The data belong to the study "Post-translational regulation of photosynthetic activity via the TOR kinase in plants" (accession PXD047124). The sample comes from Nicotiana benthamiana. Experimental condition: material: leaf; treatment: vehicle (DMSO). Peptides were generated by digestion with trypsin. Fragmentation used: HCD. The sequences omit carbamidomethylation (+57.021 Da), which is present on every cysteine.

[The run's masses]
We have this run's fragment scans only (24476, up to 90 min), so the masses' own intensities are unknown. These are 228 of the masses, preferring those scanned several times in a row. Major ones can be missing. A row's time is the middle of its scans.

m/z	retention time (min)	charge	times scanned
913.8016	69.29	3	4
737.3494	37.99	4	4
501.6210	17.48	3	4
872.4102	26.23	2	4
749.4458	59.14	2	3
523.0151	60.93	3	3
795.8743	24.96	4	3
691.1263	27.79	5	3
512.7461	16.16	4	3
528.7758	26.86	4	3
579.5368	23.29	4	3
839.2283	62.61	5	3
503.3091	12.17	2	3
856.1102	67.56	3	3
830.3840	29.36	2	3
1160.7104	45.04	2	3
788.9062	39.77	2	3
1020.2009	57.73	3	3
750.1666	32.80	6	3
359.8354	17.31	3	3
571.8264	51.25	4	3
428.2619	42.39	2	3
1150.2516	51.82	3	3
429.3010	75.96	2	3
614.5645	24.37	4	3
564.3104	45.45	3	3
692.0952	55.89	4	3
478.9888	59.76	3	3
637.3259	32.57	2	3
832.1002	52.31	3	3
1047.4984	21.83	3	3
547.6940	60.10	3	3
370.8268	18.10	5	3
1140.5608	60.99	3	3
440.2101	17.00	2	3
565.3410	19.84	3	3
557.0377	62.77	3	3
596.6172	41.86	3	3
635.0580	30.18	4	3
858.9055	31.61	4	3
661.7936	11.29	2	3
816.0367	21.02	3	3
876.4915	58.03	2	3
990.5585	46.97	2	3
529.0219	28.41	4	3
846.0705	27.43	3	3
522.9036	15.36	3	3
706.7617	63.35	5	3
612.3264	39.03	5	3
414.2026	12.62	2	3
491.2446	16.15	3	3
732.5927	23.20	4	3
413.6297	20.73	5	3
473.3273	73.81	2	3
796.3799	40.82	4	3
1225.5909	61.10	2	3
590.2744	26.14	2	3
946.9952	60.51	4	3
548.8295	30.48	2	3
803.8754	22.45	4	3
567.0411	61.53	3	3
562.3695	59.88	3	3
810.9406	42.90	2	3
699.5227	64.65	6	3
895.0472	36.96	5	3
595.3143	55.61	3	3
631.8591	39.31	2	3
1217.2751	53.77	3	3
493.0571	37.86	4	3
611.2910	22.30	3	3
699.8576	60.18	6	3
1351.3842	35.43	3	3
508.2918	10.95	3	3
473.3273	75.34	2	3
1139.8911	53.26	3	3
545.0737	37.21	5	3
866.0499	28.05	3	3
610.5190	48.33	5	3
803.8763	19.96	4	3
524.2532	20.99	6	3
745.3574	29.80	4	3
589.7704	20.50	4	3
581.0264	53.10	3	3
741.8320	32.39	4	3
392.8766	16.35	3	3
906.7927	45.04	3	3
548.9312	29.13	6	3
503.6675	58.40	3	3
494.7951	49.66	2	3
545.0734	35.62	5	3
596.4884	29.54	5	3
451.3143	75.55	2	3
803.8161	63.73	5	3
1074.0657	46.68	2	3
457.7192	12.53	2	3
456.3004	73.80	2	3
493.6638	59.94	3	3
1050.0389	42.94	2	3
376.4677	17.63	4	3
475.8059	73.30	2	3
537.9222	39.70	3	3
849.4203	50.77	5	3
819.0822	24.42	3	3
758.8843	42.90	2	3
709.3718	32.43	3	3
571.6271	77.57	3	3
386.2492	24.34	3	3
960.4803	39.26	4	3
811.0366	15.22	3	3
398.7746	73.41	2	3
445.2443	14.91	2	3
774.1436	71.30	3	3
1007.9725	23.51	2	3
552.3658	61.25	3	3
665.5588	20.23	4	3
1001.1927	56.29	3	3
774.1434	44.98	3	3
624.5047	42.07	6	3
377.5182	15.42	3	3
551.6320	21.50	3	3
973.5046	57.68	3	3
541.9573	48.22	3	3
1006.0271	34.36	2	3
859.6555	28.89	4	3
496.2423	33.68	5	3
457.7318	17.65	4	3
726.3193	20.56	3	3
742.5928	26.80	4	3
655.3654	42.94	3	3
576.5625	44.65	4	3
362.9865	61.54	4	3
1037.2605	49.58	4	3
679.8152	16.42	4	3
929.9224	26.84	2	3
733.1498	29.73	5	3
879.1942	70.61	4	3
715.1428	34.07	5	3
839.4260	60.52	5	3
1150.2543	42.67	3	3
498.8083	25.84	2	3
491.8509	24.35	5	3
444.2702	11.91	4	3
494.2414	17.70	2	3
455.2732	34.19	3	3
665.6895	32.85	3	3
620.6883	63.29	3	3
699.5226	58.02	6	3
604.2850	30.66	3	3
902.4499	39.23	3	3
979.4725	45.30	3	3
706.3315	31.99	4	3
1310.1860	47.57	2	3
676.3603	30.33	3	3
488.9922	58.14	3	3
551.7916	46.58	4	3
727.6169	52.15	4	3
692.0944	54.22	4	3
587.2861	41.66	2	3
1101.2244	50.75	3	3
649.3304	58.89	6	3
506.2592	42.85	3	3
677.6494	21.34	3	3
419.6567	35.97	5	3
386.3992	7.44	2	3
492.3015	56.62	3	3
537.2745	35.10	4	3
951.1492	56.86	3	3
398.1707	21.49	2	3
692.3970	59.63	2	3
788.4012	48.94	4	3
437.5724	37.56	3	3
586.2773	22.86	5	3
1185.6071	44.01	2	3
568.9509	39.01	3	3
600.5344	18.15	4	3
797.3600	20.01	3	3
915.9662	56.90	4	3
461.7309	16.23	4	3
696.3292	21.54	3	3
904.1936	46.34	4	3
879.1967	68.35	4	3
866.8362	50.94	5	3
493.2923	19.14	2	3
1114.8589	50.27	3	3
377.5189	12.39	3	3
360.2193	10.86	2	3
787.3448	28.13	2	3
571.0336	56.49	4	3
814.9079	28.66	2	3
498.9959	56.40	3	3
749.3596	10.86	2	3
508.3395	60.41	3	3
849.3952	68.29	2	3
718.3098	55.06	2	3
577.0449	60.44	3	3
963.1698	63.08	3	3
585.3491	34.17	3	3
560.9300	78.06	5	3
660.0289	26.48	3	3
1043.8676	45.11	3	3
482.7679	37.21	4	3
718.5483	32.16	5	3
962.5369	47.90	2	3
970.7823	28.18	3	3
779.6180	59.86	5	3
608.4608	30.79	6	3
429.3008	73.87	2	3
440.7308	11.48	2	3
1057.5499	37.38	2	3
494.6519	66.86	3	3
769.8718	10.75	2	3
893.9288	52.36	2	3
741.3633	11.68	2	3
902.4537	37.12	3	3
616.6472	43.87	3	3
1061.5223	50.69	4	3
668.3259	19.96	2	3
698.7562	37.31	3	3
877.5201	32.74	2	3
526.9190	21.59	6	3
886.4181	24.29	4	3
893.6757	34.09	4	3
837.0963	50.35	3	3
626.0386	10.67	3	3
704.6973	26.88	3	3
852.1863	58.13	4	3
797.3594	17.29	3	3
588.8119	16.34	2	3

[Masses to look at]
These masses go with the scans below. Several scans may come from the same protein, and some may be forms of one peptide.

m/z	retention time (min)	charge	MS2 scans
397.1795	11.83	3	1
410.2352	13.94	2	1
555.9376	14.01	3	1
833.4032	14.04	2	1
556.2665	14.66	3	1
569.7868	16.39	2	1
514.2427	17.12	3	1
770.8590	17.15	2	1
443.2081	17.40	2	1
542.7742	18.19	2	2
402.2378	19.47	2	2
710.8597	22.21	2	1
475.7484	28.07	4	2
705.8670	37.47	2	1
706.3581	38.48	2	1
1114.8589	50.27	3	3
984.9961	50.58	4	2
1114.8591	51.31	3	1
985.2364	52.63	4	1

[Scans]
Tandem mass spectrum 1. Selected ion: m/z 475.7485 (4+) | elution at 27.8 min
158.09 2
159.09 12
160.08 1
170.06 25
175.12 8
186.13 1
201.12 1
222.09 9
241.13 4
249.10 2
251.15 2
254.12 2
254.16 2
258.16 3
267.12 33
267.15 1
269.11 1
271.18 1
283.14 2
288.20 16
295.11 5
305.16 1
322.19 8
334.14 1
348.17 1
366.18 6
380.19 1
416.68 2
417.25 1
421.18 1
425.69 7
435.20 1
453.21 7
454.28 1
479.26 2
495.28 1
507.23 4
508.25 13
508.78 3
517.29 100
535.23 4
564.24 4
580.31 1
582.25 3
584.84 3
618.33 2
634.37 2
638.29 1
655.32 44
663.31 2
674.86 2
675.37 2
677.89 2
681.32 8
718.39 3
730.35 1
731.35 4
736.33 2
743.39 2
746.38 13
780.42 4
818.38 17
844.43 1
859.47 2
Leading candidate: WVEHLSDPRVTYEIR 0.99
Peak identities: y1-NH3 at 158.09, immonium W at 159.09, y1 at 175.12, a2 at 258.16, y2-NH3 at 271.18, y2 at 288.20, int. VEH-H2O at 348.17, int. VEH at 366.18, int. EHL at 380.19, y3 at 417.25, int. HLSD at 453.21, int. PRVT at 454.28, int. VEHL at 479.26, y8-NH3^2 at 508.78, y8^2 at 517.29, y4 at 580.31, y10^2 at 618.33, y11^2 at 674.86, y11^2 13C at 675.37, y12^2 at 743.39, int. PRVTYE at 746.38, y6 at 780.42

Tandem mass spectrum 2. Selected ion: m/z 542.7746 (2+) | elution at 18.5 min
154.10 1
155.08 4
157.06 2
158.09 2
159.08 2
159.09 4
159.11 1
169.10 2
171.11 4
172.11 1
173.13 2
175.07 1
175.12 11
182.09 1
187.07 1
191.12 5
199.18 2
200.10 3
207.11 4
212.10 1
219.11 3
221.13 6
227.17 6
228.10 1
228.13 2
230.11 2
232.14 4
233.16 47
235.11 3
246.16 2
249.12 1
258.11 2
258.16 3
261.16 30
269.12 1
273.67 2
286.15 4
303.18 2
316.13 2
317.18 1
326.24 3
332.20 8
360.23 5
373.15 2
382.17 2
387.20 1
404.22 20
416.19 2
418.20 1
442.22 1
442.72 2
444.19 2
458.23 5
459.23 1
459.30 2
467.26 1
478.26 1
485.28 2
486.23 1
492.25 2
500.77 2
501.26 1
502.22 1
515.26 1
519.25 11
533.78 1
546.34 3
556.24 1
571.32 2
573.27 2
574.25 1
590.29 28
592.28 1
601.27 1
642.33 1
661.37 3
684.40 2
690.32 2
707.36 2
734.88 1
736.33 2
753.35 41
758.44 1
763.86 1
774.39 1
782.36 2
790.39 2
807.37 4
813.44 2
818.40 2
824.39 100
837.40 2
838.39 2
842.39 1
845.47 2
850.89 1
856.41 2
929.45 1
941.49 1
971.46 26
Leading candidate: IFAYADTQR 0.99
Peak identities: y1-NH3 at 158.09, int. AD-CO at 159.08, y1 at 175.12, int. AD at 187.07, int. FA-CO at 191.12, int. AY-CO at 207.11, int. TQ-H2O at 212.10, int. FA at 219.11, int. TQ at 230.11, a2 at 233.16, int. AY at 235.11, b2 at 261.16, y2-NH3 at 286.15, y2 at 303.18, b3 at 332.20, int. FAY at 382.17, y3-NH3 at 387.20, y3 at 404.22, y8^2 at 486.23, y4-NH3 at 502.22, y4 at 519.25, y5 at 590.29, y6-NH3 at 736.33, y6 at 753.35, y7 at 824.39, y8 at 971.46

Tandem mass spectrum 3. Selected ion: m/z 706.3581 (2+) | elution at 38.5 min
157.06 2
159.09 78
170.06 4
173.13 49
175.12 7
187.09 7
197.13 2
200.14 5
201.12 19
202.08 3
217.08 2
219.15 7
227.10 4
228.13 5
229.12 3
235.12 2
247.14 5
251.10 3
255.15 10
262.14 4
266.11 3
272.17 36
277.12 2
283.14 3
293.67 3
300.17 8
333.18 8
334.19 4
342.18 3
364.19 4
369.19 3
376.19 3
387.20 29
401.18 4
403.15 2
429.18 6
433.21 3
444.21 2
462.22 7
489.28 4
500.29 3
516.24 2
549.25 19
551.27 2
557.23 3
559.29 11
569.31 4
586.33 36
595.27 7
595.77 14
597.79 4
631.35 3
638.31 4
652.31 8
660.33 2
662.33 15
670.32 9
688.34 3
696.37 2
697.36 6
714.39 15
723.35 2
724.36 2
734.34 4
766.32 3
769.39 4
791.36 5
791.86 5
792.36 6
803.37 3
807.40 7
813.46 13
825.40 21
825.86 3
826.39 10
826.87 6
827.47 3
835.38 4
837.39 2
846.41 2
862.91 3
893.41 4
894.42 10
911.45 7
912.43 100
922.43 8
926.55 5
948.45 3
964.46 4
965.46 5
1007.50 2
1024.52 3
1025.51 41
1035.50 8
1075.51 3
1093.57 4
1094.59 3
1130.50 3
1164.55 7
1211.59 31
Leading candidate: SIWISYLSQ[+0.9840]ADK 0.99
Peak identities: immonium W at 159.09, a2 at 173.13, b2 at 201.12, int. SQ[+0.9840] at 217.08, int. SY at 251.10, y2 at 262.14, int. IW-CO at 272.17, int. IW at 300.17, y3 at 333.18, int. ISY at 364.19, b3-H2O at 369.19, b3 at 387.20, int. SQ[+0.9840]AD at 403.15, y4-H2O at 444.21, y4 at 462.22, b4 at 500.29, y5 at 549.25, b5-H2O at 569.31, y10-NH3^2 at 597.79, y6 at 662.33, y7 at 825.40, y8-H2O at 894.42, y8 at 912.43, y9-H2O at 1007.50, y9 at 1025.51, y10 at 1211.59

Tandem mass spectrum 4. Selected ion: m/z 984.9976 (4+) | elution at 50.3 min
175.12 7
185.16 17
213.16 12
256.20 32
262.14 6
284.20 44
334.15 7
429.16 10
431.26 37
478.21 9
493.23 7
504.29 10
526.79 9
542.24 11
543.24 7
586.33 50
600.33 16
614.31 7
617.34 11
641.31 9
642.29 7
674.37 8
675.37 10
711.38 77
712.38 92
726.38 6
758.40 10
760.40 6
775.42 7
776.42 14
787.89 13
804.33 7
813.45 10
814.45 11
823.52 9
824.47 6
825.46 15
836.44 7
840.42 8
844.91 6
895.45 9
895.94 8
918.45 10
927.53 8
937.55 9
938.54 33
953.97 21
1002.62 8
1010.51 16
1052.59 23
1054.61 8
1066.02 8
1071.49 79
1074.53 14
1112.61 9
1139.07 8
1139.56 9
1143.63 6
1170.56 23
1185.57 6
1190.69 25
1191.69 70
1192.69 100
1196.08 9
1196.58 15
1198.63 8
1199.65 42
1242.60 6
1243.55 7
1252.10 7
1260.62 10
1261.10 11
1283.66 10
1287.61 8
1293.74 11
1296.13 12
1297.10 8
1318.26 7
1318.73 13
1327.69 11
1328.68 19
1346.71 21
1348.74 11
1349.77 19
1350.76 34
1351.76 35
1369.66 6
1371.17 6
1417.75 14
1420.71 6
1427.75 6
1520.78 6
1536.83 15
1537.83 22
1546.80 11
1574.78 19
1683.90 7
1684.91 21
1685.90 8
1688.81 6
Leading candidate: LVLNRNIDNFFAENEQLAFNPGHIVPGLYYSEDK 0.99
Peak identities: a2 at 185.16, b2 at 213.16, y2 at 262.14, y4 at 478.21, int. PGHIV at 504.29, b9^2 at 526.79, b10^2 at 600.33, y14^2 at 787.89, y6 at 804.33, b7 at 823.52, y15^2 at 844.91, b15^2 at 895.45, y16^2 at 918.45, b8 at 938.54, y17^2 at 953.97, y18^2 at 1010.51, b9 at 1052.59, y19-NH3^2 at 1066.02, y9 at 1071.49, y19^2 at 1074.53, y20^2 at 1139.07, y10 at 1170.56, y21^2 at 1196.08, y21^2 13C at 1196.58, b10 at 1199.65, y22-NH3^2 at 1252.10, y22^2 at 1260.62, y11 at 1283.66, y23-NH3^2 at 1287.61, y23^2 at 1296.13, b11 at 1346.71, y24^2 at 1369.66, b12 at 1417.75, y12 at 1420.71, b13 at 1546.80, y14 at 1574.78, y15 at 1688.81

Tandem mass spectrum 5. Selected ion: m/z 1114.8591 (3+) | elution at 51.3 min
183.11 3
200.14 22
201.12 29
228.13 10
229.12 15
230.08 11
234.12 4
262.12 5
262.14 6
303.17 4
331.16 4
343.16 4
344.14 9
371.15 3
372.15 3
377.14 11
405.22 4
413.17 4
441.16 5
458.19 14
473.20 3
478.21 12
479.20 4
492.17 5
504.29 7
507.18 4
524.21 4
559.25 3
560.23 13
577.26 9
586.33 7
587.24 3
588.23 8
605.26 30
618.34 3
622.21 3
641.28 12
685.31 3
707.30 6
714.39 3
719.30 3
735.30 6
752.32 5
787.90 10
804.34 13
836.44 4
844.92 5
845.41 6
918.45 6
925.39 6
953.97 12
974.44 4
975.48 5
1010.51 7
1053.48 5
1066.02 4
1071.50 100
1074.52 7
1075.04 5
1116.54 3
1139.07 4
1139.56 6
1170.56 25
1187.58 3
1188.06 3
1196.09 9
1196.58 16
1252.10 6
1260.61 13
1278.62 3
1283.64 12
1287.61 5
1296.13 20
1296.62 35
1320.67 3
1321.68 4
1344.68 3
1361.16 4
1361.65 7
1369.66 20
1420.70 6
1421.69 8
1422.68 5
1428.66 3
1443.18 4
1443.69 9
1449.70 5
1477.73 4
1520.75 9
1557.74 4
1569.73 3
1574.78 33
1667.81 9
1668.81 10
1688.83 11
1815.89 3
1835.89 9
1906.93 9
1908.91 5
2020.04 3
Against scan 4, this peptide measures about 594.41 Da lighter. Recurring here: scan 4's y16^2, y17^2, y18^2, y20^2, y21^2, y22^2, y23^2 and y24^2. Moved by the same mass: that scan's b7 to 229.12 (b2 here), b8 to 344.14 (b3 here), b9 to 458.19 (b4 here), b10 to 605.26 (b5 here).
Leading candidate: N[+0.9840]IDNFFAENEQLAFNPGHIVPGLYYSEDK 0.85; alternatively NIDN[+0.9840]FFAENEQLAFNPGHIVPGLYYSEDK 0.10
Peak identities under the best match: a2 at 201.12, b2 at 229.12, int. DN at 230.08, int. NF-CO at 234.12, int. NF at 262.12, y2 at 262.14, int. IDN at 343.16, b3 at 344.14, int. NEQ at 372.15, int. DNF at 377.14, int. PGHI at 405.22, b4-NH3 at 441.16, b4 at 458.19, y4 at 478.21, int. PGHIV at 504.29, int. DNFF at 524.21, a5 at 577.26, b5-H2O at 587.24, b5-NH3 at 588.23, b5 at 605.26, y5 at 641.28, b6-NH3 at 735.30, b6 at 752.32, y14^2 at 787.90, y6 at 804.34, y15^2 at 844.92, y15^2 13C at 845.41, y16^2 at 918.45, y17^2 at 953.97, y8 at 974.44, y18^2 at 1010.51, y9-H2O at 1053.48, y19-NH3^2 at 1066.02, y9 at 1071.50, y20^2 at 1139.07, y20^2 13C at 1139.56, y10 at 1170.56, y21-NH3^2 at 1187.58, y21^2 at 1196.09, y21^2 13C at 1196.58, y22-NH3^2 at 1252.10, y22^2 at 1260.61, y11 at 1283.64, y23-NH3^2 at 1287.61, y23^2 at 1296.13, y23^2 13C at 1296.62, y24-NH3^2 at 1361.16, y24^2 at 1369.66, y12 at 1420.70, y25^2 at 1443.18, y25^2 13C at 1443.69, y13 at 1477.73, y27^2 at 1557.74, y14 at 1574.78, y15 at 1688.83, y16 at 1835.89, y17 at 1906.93, y18 at 2020.04

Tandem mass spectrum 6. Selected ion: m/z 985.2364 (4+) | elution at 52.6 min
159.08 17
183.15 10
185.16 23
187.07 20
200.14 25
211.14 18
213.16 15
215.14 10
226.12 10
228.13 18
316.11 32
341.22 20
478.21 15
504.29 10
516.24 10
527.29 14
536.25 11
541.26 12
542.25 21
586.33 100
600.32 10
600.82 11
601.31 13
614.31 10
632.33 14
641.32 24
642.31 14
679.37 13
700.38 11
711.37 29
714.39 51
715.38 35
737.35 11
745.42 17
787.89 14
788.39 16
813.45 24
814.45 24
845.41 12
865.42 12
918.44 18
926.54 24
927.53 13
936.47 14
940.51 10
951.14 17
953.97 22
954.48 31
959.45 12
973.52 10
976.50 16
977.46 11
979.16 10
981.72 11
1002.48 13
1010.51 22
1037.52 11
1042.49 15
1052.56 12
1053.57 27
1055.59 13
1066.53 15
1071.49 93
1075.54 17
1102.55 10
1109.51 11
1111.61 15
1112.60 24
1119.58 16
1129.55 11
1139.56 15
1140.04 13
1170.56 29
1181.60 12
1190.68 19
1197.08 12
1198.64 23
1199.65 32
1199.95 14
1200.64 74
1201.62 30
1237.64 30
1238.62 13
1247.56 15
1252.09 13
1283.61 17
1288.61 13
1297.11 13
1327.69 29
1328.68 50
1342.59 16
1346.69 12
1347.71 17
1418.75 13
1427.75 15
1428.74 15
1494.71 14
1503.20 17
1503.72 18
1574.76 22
Leading candidate: LVLNRNIDN[+0.9840]FFAENEQLAFNPGHIVPGLYYSEDK 0.35; alternatively LVLN[+0.9840]RNIDNFFAENEQLAFNPGHIVPGLYYSEDK 0.25; alternatively LVLNRN[+0.9840]IDNFFAENEQLAFNPGHIVPGLYYSEDK 0.25
Peak identities under the best match: a2 at 185.16, b2 at 213.16, y4 at 478.21, int. PGHIV at 504.29, b9^2 at 527.29, y9^2 at 536.25, b10^2 at 600.82, y14^2 at 787.89, y14^2 13C at 788.39, y16^2 at 918.44, y17^2 at 953.97, y17^2 13C at 954.48, y18^2 at 1010.51, b9 at 1053.57, y9 at 1071.49, y10 at 1170.56, b10 at 1200.64, y22-NH3^2 at 1252.09, b11 at 1347.71, b12 at 1418.75, y14 at 1574.76

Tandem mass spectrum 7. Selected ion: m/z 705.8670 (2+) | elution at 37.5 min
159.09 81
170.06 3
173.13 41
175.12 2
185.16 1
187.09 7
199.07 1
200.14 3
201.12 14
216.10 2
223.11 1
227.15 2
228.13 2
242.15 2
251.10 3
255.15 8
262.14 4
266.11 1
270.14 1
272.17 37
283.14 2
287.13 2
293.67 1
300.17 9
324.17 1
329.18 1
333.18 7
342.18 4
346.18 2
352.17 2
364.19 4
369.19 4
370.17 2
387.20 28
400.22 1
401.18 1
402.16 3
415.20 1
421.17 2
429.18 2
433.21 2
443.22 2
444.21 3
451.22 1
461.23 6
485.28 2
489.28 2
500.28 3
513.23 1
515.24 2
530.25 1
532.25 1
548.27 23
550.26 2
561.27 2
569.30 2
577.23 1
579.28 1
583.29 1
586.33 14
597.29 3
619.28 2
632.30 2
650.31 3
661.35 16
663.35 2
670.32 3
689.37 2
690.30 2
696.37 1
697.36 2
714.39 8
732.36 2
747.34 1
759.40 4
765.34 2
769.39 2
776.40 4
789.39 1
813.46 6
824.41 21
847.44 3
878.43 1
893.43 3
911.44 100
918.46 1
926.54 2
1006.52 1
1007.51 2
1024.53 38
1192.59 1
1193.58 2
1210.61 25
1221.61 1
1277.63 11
Against scan 3, the neutral mass is about 0.98 Da lighter. Recurring here: that scan's b2, b3, b4, y2 and y3. Moved by the same mass: scan 3's y4 to 461.23, y5 to 548.27, y6 to 661.35, y7 to 824.41, y8 to 911.44.
Leading candidate: SIWISYLSQADK 0.99
Peak identities: immonium W at 159.09, a2 at 173.13, b2 at 201.12, int. SQ at 216.10, int. SY-CO at 223.11, int. SY at 251.10, y2 at 262.14, int. IW-CO at 272.17, int. SQA at 287.13, int. IW at 300.17, int. LSQ at 329.18, y3 at 333.18, int. ISY-H2O at 346.18, int. ISY at 364.19, b3-H2O at 369.19, b3 at 387.20, int. LSQA at 400.22, int. SQAD at 402.16, y4-H2O at 443.22, y4-NH3 at 444.21, int. SYLS at 451.22, y4 at 461.23, b4 at 500.28, y5-H2O at 530.25, y5 at 548.27, int. WISY at 550.26, b5-H2O at 569.30, y10-NH3^2 at 597.29, y6 at 661.35, b6-H2O at 732.36, y7 at 824.41, y8-H2O at 893.43, y8 at 911.44, y9-H2O at 1006.52, y9-H2O 13C at 1007.51, y9 at 1024.53, y10-H2O at 1192.59, y10-NH3 at 1193.58, y10 at 1210.61

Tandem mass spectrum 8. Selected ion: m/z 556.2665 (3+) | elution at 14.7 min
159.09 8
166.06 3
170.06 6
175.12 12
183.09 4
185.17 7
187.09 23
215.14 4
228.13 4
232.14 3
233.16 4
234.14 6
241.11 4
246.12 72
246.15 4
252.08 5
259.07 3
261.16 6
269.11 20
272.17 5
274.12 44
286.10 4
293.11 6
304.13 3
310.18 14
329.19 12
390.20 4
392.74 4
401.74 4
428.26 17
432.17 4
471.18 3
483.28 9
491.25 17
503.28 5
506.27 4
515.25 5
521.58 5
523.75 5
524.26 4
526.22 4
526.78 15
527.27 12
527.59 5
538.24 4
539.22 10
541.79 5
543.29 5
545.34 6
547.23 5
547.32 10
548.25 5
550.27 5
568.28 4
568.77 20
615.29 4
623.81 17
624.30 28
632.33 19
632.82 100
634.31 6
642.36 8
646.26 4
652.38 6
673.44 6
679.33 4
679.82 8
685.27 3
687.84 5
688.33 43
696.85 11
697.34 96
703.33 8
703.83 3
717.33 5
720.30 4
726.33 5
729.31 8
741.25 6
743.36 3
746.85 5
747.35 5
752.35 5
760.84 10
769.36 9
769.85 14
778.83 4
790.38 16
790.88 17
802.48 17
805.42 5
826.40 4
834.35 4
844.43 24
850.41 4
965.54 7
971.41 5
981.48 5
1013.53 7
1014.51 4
Leading candidate: SWEPDRQ[+0.9840]DRYVSK 0.95
Peak identities: immonium W at 159.09, y2 at 234.14, a2 at 246.12, b2 at 274.12, y8^2 at 526.78, p-H2O^3 at 550.27, y10-H2O^2 at 623.81, y10-NH3^2 at 624.30, y10^2 at 632.82, y5 at 652.38, y11-H2O^2 at 688.33, y11^2 at 697.34, b11^2 at 717.33, b12^2 at 760.84, int. PDRQ[+0.9840]DR at 769.36, y12^2 at 790.38, y12^2 13C at 790.88

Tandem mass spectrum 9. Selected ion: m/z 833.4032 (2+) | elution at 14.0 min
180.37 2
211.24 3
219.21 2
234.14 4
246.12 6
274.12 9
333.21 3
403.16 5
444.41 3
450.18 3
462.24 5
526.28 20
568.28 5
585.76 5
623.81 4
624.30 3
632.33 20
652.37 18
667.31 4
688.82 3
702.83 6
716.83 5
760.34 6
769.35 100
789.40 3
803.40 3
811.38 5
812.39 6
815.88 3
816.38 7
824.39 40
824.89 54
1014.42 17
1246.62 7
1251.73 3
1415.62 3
Relative to scan 8, this peptide measures about 0.99 Da lighter. Shared peaks include that scan's b2, y2 and y5. Moved by the same mass, divided by the ion's charge: that scan's b11^2 to 716.83, b12^2 to 760.34, y8^2 to 526.28, y10^2 to 632.33.
Leading candidate: SWEPDRQDRYVSK 0.99
Peak identities: y2 at 234.14, a2 at 246.12, b2 at 274.12, y3 at 333.21, b3 at 403.16, y8^2 at 526.28, b9^2 at 585.76, y10-NH3^2 at 623.81, y10^2 at 632.33, y5 at 652.37, b11^2 at 716.83, b12^2 at 760.34, p-H2O^2 at 824.39, p-NH3^2 at 824.89, b8 at 1014.42, y10-NH3 at 1246.62, b11-NH3 at 1415.62

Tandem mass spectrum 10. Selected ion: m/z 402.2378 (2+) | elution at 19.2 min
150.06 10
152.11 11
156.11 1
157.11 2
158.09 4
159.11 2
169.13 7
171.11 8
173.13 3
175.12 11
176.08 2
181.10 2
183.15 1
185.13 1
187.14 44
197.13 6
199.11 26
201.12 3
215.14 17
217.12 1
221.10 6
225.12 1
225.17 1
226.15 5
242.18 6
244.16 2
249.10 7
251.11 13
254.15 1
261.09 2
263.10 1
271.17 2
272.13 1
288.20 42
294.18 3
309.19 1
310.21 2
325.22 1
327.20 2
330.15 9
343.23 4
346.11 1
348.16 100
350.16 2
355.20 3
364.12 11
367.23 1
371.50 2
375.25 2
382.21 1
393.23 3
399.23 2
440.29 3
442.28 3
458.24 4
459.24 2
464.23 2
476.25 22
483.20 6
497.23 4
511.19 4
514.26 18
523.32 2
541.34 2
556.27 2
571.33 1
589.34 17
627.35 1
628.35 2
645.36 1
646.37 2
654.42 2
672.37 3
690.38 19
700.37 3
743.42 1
Leading candidate: LTLKPTM 0.99
Peak identities: y1 at 150.06, int. PT-CO at 171.11, int. PT-H2O at 181.10, a2 at 187.14, b2-H2O at 197.13, int. PT at 199.11, b2 at 215.14, int. KP at 226.15, int. LK at 242.18, y2 at 251.11, int. KPT-H2O at 309.19, b3-H2O at 310.21, int. TLK-H2O at 325.22, int. KPT at 327.20, y3-H2O at 330.15, int. TLK at 343.23, y3 at 348.16, int. TLKP at 440.29, y4-H2O at 458.24, y4 at 476.25, y5-H2O at 571.33, y5 at 589.34, b6 at 654.42, y6-H2O at 672.37, y6 at 690.38

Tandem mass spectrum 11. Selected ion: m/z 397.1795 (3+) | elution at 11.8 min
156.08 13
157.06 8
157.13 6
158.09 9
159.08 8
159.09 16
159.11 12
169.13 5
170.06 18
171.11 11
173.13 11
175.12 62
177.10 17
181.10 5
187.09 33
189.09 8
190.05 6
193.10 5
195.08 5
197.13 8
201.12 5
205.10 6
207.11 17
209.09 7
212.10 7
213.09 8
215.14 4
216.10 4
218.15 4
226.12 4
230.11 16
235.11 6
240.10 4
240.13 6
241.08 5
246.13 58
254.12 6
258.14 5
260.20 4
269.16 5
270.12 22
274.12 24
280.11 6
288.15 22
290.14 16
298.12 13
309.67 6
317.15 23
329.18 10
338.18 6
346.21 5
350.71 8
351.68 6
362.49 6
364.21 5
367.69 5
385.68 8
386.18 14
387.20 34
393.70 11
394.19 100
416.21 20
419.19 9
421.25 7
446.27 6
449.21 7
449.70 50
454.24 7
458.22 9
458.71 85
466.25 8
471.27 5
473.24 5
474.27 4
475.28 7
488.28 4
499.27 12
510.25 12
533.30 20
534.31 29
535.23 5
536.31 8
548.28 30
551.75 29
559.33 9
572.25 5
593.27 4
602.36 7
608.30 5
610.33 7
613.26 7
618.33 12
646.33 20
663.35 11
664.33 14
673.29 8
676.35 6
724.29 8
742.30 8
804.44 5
Against scan 8, the neutral mass is about 477.26 Da lighter. The peaks in common include that scan's b2. Moved by the same mass, divided by the ion's charge: that scan's y5 to 175.12 (y1 here), y8^2 to 288.15 (y4^2 here), y10^2 to 394.19 (y6^2 here), y11^2 to 458.71 (y7^2 here), y12^2 to 551.75 (y8^2 here).
Leading candidate: SWEPDRQ[+0.9840]DR 0.99
Peak identities: y1-NH3 at 158.09, immonium W at 159.09, y1 at 175.12, a2 at 246.13, b2 at 274.12, y4^2 at 288.15, y2 at 290.14, y6-NH3^2 at 385.68, b6^2 at 386.18, y6^2 at 394.19, y3 at 419.19, y7-H2O^2 at 449.70, y7^2 at 458.71, y8^2 at 551.75, int. PDRQ[+0.9840]D at 613.26, y5-NH3 at 673.29

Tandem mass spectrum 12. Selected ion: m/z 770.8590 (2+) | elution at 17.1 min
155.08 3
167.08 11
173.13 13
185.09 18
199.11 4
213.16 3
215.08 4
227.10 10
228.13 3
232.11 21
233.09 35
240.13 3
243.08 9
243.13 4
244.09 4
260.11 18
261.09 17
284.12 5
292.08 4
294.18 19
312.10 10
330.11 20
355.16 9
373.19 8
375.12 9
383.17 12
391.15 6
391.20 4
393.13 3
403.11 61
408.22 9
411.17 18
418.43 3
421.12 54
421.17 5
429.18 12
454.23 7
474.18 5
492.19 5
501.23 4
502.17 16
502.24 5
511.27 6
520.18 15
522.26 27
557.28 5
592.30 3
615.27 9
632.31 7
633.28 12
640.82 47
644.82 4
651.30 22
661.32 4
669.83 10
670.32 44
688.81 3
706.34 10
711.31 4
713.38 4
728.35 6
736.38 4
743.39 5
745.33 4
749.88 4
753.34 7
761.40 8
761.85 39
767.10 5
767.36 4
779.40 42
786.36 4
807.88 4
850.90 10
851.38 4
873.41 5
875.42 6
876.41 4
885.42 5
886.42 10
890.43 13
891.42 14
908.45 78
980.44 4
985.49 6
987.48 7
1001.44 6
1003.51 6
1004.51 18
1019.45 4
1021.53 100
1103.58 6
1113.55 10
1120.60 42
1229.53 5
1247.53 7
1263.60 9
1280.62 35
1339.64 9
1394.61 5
Leading candidate: EMCVIEKENNFK 0.99
Peak identities: int. VI at 213.16, int. CV-CO at 232.11, a2 at 233.09, b2-H2O at 243.08, int. IE at 243.13, int. CV at 260.11, b2 at 261.09, int. MC at 292.08, y2 at 294.18, int. CVI at 373.19, int. MCV at 391.15, y3-NH3 at 391.20, a3 at 393.13, b3-H2O at 403.11, y3 at 408.22, b3 at 421.12, a4 at 492.19, b4-H2O at 502.17, y8^2 at 511.27, b4 at 520.18, y4 at 522.26, b5-H2O at 615.27, y10-NH3^2 at 632.31, y10^2 at 640.82, y5 at 651.30, y11^2 at 706.34, p-H2O^2 at 761.85, y6 at 779.40, y7-H2O at 890.43, y7-NH3 at 891.42, y7 at 908.45, b8-H2O at 1001.44, y8-H2O at 1003.51, y8-NH3 at 1004.51, b8 at 1019.45, y8 at 1021.53, y9-NH3 at 1103.58, y9 at 1120.60, b10-H2O at 1229.53, b10 at 1247.53, y10-NH3 at 1263.60, y10 at 1280.62, b11 at 1394.61

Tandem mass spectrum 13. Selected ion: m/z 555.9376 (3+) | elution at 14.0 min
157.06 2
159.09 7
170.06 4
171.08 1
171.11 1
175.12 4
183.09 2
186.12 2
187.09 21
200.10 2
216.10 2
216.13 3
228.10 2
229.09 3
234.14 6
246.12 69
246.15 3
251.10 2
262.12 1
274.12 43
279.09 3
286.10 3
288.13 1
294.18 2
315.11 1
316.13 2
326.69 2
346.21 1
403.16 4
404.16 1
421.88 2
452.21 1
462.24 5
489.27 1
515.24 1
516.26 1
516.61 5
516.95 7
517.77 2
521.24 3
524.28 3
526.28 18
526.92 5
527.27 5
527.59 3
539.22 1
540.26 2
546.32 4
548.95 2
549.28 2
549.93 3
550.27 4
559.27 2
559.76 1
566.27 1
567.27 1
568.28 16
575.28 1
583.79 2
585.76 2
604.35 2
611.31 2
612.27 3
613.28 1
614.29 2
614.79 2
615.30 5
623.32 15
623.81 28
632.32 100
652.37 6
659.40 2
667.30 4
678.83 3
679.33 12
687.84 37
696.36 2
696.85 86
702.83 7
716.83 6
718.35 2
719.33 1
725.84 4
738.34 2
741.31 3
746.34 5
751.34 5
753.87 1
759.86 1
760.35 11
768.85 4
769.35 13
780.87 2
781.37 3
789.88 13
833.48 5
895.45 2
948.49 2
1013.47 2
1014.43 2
The same neutral mass as scan 9, in a different charge state and at about the same time. Shared peaks include scan 9's b8, b9^2, b11^2, b12^2, y2, y5, y8^2 and y10^2.
Leading candidate: SWEPDRQDRYVSK 0.99
Peak identities: immonium W at 159.09, y2-H2O at 216.13, y2 at 234.14, a2 at 246.12, b2 at 274.12, int. WE-CO at 288.13, int. WE at 316.13, y5^2 at 326.69, b3 at 403.16, y8-NH3^2 at 517.77, y8^2 at 526.28, y12^3 at 526.92, p-H2O^3 at 549.93, p-NH3^3 at 550.27, y9-NH3^2 at 575.28, y9^2 at 583.79, b9^2 at 585.76, y10-H2O^2 at 623.32, y10-NH3^2 at 623.81, y10^2 at 632.32, y5 at 652.37, b10^2 at 667.30, y11-H2O^2 at 687.84, y11^2 at 696.85, b11^2 at 716.83, b12-H2O^2 at 751.34, b12^2 at 760.35, y12-H2O^2 at 780.87, y12-NH3^2 at 781.37, y12^2 at 789.88, y7 at 895.45, b8 at 1014.43

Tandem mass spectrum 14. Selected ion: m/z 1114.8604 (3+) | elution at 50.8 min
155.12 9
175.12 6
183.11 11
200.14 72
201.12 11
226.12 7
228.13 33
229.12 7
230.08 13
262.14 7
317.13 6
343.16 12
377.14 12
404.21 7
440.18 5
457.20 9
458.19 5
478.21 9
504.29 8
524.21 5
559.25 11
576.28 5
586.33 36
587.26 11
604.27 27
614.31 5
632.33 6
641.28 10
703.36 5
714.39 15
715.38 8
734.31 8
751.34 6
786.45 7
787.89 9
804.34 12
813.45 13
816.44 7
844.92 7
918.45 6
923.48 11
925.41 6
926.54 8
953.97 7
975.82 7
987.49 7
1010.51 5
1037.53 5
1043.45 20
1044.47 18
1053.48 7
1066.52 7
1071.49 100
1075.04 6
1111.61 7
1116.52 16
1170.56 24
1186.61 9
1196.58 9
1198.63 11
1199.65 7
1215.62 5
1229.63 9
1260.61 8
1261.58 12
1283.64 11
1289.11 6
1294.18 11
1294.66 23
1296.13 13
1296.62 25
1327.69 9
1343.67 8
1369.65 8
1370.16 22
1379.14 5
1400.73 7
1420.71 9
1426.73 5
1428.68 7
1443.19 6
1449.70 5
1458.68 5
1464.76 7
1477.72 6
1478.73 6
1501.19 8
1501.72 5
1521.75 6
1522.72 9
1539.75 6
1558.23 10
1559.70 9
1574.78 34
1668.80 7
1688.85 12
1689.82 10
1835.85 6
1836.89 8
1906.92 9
Leading candidate: NIDNFFAENEQLAFNPGHIVPGLYYSEDK via the M+1 peak 0.55; alternatively NIDNFFAENEQ[+0.9840]LAFNPGHIVPGLYYSEDK 0.30; alternatively NIDNFFAEN[+0.9840]EQLAFNPGHIVPGLYYSEDK 0.05
Peak identities under the best match: a2 at 200.14, int. ID-CO at 201.12, b2 at 228.13, int. ID at 229.12, int. DN at 230.08, y2 at 262.14, b3 at 343.16, int. DNF at 377.14, b4-NH3 at 440.18, b4 at 457.20, y4 at 478.21, int. PGHIV at 504.29, int. DNFF at 524.21, a5 at 576.28, b5 at 604.27, y5 at 641.28, b6-NH3 at 734.31, b6 at 751.34, y14^2 at 787.89, y6 at 804.34, y15^2 at 844.92, y16^2 at 918.45, y17^2 at 953.97, y18^2 at 1010.51, y9-H2O at 1053.48, y9 at 1071.49, y10 at 1170.56, y22^2 at 1260.61, y11 at 1283.64, y23^2 at 1296.13, y23^2 13C at 1296.62, y24^2 at 1369.65, y24^2 13C at 1370.16, y12 at 1420.71, y25^2 at 1443.19, y13 at 1477.72, y14 at 1574.78, y15 at 1688.85, y17 at 1906.92

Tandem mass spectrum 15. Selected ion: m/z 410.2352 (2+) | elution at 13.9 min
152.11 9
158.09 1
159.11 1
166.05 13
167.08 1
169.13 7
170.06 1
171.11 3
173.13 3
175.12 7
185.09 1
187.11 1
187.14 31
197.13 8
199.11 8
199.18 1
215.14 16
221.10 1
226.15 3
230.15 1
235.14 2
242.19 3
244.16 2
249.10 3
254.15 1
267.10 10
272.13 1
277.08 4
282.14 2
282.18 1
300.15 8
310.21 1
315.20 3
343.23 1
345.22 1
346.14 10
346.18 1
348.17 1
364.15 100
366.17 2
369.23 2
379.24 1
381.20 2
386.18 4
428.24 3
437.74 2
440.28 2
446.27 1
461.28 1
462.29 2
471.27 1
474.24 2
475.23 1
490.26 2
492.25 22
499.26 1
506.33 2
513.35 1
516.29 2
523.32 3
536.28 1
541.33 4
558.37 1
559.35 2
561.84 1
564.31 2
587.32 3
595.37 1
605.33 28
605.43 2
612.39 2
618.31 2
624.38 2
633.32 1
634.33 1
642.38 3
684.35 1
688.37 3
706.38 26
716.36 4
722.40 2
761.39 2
Against scan 10, the neutral mass is about 15.99 Da heavier. Shared peaks include scan 10's b2. Moved by the same mass: that scan's y1 to 166.05, y2 to 267.10, y3 to 364.15, y4 to 492.25, y5 to 605.33.
Leading candidate: LTLKPTM[+15.9949] 0.99
Peak identities: y1 at 166.05, int. PT-CO at 171.11, a2 at 187.14, b2-H2O at 197.13, int. PT at 199.11, b2 at 215.14, int. KP at 226.15, int. LK at 242.19, y2 at 267.10, y3-CH4SO at 300.15, b3-H2O at 310.21, int. TLK at 343.23, y3-H2O at 346.14, y3 at 364.15, int. TLKP at 440.28, y4-H2O at 474.24, y4 at 492.25, y5-CH4SO at 541.33, y5-H2O at 587.32, y5 at 605.33, y6-CH4SO at 642.38, y6-H2O at 688.37, y6 at 706.38

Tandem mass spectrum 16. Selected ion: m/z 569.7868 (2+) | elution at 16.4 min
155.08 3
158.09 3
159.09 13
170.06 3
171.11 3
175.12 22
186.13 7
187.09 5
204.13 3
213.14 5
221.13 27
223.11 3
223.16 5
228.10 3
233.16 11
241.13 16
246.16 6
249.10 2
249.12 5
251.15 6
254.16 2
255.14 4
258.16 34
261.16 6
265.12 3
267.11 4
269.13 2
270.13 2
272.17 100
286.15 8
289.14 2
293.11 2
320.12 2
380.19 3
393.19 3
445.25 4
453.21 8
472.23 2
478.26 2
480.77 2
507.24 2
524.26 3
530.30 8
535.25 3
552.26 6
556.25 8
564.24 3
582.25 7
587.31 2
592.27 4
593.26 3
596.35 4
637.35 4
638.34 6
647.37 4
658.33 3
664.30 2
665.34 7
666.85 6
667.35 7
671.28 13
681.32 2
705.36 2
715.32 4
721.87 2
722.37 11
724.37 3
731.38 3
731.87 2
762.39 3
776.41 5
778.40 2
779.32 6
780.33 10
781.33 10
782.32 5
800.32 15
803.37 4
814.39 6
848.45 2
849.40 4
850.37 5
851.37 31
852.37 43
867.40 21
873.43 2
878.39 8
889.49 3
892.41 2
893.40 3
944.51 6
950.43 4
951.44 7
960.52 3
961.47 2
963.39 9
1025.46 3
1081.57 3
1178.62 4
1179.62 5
Leading candidate: WVEHLSDPR 0.99
Peak identities: y1-NH3 at 158.09, immonium W at 159.09, y1 at 175.12, y2-H2O at 254.16, y2-NH3 at 255.14, a2 at 258.16, y2 at 272.17, b2 at 286.15, int. EHL at 380.19, int. HLSD at 453.21, a4 at 524.26, b4 at 552.26, y5 at 587.31, a5 at 637.35, b5 at 665.34, y6 at 724.37, b7 at 867.40

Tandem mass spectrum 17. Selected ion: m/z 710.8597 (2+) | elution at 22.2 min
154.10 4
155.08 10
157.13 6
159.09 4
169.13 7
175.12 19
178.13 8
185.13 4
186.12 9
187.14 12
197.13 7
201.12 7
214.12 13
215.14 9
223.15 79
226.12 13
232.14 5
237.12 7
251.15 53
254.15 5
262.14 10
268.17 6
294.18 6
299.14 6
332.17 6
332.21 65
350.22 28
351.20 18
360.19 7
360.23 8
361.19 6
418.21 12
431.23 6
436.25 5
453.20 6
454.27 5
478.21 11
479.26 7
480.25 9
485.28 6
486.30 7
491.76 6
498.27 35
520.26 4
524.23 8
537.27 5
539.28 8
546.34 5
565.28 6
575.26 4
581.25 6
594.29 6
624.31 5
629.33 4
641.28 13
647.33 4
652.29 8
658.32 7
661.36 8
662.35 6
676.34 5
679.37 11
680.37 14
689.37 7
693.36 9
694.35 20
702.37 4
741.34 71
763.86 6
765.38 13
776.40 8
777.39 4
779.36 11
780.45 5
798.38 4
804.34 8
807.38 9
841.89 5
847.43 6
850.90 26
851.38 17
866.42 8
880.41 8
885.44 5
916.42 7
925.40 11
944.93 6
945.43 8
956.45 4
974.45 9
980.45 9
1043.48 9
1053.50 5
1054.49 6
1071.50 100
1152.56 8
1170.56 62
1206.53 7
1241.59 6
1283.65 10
Against scan 4, this peptide measures about 2516.26 Da lighter. Recurring here: that scan's y2, y4, y6, y9, y10 and y11.
Leading candidate: HIVPGLYYSEDK 0.99
Peak identities: a2 at 223.15, b2 at 251.15, int. VPG at 254.15, y2 at 262.14, int. PGL at 268.17, b3-H2O at 332.21, b3 at 350.22, int. PGLY at 431.23, y4 at 478.21, int. PGLYY at 594.29, y5 at 641.28, b7 at 780.45, y6 at 804.34, y8 at 974.45, y9 at 1071.50, y10-H2O at 1152.56, y10 at 1170.56, y11 at 1283.65

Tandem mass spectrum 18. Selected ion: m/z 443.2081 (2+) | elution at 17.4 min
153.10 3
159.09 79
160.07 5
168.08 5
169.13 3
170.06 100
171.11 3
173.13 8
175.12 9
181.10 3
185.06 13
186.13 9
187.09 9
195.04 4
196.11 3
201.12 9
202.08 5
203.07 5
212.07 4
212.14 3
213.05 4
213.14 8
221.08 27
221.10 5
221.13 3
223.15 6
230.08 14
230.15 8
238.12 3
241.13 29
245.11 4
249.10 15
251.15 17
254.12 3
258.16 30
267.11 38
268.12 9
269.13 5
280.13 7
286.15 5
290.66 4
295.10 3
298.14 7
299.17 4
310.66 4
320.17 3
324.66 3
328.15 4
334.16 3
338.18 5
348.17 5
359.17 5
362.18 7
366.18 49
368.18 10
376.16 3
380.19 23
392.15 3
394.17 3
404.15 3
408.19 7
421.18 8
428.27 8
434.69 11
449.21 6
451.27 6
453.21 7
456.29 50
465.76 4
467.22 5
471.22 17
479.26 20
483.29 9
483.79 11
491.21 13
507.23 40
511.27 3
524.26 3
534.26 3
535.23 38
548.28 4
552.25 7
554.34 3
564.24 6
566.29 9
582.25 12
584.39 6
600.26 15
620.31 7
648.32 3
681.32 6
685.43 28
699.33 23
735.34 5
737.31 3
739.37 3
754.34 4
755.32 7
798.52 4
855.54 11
Compared with scan 16, this peptide measures about 253.16 Da lighter. Shared peaks include scan 16's b2 and b4. Shifted by that mass: that scan's y5 to 334.16 (y3 here), y6 to 471.22 (y4 here).
Leading candidate: WVEHLSD 0.90
Peak identities: immonium W at 159.09, y2-H2O at 203.07, y2 at 221.08, a2 at 258.16, b2 at 286.15, int. HLS-H2O at 320.17, y3 at 334.16, int. HLS at 338.18, int. VEH-H2O at 348.17, int. EHL-H2O at 362.18, int. VEH at 366.18, int. EHL at 380.19, p-NH3^2 at 434.69, y4-H2O at 453.21, int. EHLS at 467.22, y4 at 471.22, int. VEHL at 479.26, a4 at 524.26, b4 at 552.25, y5-H2O at 582.25, y5 at 600.26, y6-H2O at 681.32, y6 at 699.33

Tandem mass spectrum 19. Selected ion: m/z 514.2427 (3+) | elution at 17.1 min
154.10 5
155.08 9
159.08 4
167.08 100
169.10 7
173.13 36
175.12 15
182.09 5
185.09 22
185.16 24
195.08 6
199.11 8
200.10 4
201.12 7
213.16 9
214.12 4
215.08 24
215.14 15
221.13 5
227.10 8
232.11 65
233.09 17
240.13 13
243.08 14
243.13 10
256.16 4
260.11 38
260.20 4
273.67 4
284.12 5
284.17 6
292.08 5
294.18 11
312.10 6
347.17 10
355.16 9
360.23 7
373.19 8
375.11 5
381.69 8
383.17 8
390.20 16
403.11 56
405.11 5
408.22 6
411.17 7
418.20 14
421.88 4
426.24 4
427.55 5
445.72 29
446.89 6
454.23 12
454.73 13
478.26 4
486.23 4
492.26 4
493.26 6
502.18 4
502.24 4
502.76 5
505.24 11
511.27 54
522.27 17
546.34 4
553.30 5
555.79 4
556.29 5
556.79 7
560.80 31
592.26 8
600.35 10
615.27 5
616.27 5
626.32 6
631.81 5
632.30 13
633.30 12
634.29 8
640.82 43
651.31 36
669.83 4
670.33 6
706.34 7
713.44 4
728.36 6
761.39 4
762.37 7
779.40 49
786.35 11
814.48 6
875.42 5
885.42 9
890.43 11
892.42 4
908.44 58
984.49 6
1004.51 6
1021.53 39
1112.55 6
Same neutral mass as scan 12, in a different charge state and at about the same time. Shared peaks include that scan's y4, y5, y6, y7, y8, y8^2, y10^2 and y11^2.
Leading candidate: EMCVIEKENNFK 0.99
Peak identities: int. VI-CO at 185.16, int. VI at 213.16, int. IE-CO at 215.14, int. CV-CO at 232.11, a2 at 233.09, b2-H2O at 243.08, int. IE at 243.13, int. CV at 260.11, int. MC at 292.08, y2 at 294.18, int. CVI at 373.19, y6-NH3^2 at 381.69, y6^2 at 390.20, b3-H2O at 403.11, y3 at 408.22, y10^3 at 427.55, y7-H2O^2 at 445.72, y7^2 at 454.73, int. KENN at 486.23, b4-H2O at 502.18, y8-NH3^2 at 502.76, y4-NH3 at 505.24, y8^2 at 511.27, y4 at 522.27, y9^2 at 560.80, y10-H2O^2 at 631.81, y10-NH3^2 at 632.30, y5-H2O at 633.30, y10^2 at 640.82, y5 at 651.31, y11^2 at 706.34, y6-H2O at 761.39, y6-NH3 at 762.37, y6 at 779.40, y7-H2O at 890.43, y7 at 908.44, y8 at 1021.53

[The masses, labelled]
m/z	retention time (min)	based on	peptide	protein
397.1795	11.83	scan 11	SWEPDRQ[+0.9840]DR	CAT-1
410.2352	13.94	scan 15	LTLKPTM[+15.9949]	CAT-1
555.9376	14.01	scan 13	SWEPDRQDRYVSK	CAT-1
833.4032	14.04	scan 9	SWEPDRQDRYVSK	CAT-1
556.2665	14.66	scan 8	SWEPDRQ[+0.9840]DRYVSK	CAT-1
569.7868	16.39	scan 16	WVEHLSDPR	CAT-1
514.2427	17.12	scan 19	EMCVIEKENNFK	CAT-1
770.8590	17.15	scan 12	EMCVIEKENNFK	CAT-1
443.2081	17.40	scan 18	WVEHLSD	CAT-1
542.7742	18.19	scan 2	IFAYADTQR	CAT-1
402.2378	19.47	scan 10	LTLKPTM	CAT-1
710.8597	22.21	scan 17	HIVPGLYYSEDK	CAT-1
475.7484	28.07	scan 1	WVEHLSDPRVTYEIR	CAT-1
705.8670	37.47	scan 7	SIWISYLSQADK	CAT-1
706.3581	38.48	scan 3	SIWISYLSQ[+0.9840]ADK	CAT-1
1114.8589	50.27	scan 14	NIDNFFAENEQLAFNPGHIVPGLYYSEDK via the M+1 peak (modification uncertain)	CAT-1
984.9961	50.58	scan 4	LVLNRNIDNFFAENEQLAFNPGHIVPGLYYSEDK	CAT-1
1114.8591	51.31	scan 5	N[+0.9840]IDNFFAENEQLAFNPGHIVPGLYYSEDK (site uncertain)	CAT-1
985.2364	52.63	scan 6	LVLNRNIDN[+0.9840]FFAENEQLAFNPGHIVPGLYYSEDK (site uncertain)	CAT-1

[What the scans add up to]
- Scans 1, 2, 3, 4, 5, 6, 7, 8, 9, 10, 11, 12, 13, 14, 15, 16, 17, 18 and 19: 12 peptides of Catalase isozyme 1 (CAT-1, P49319, Nicotiana tabacum). These scans cover residues 306-339, 345-353, 418-429, 437-476 and 486-492 of its 492 residues.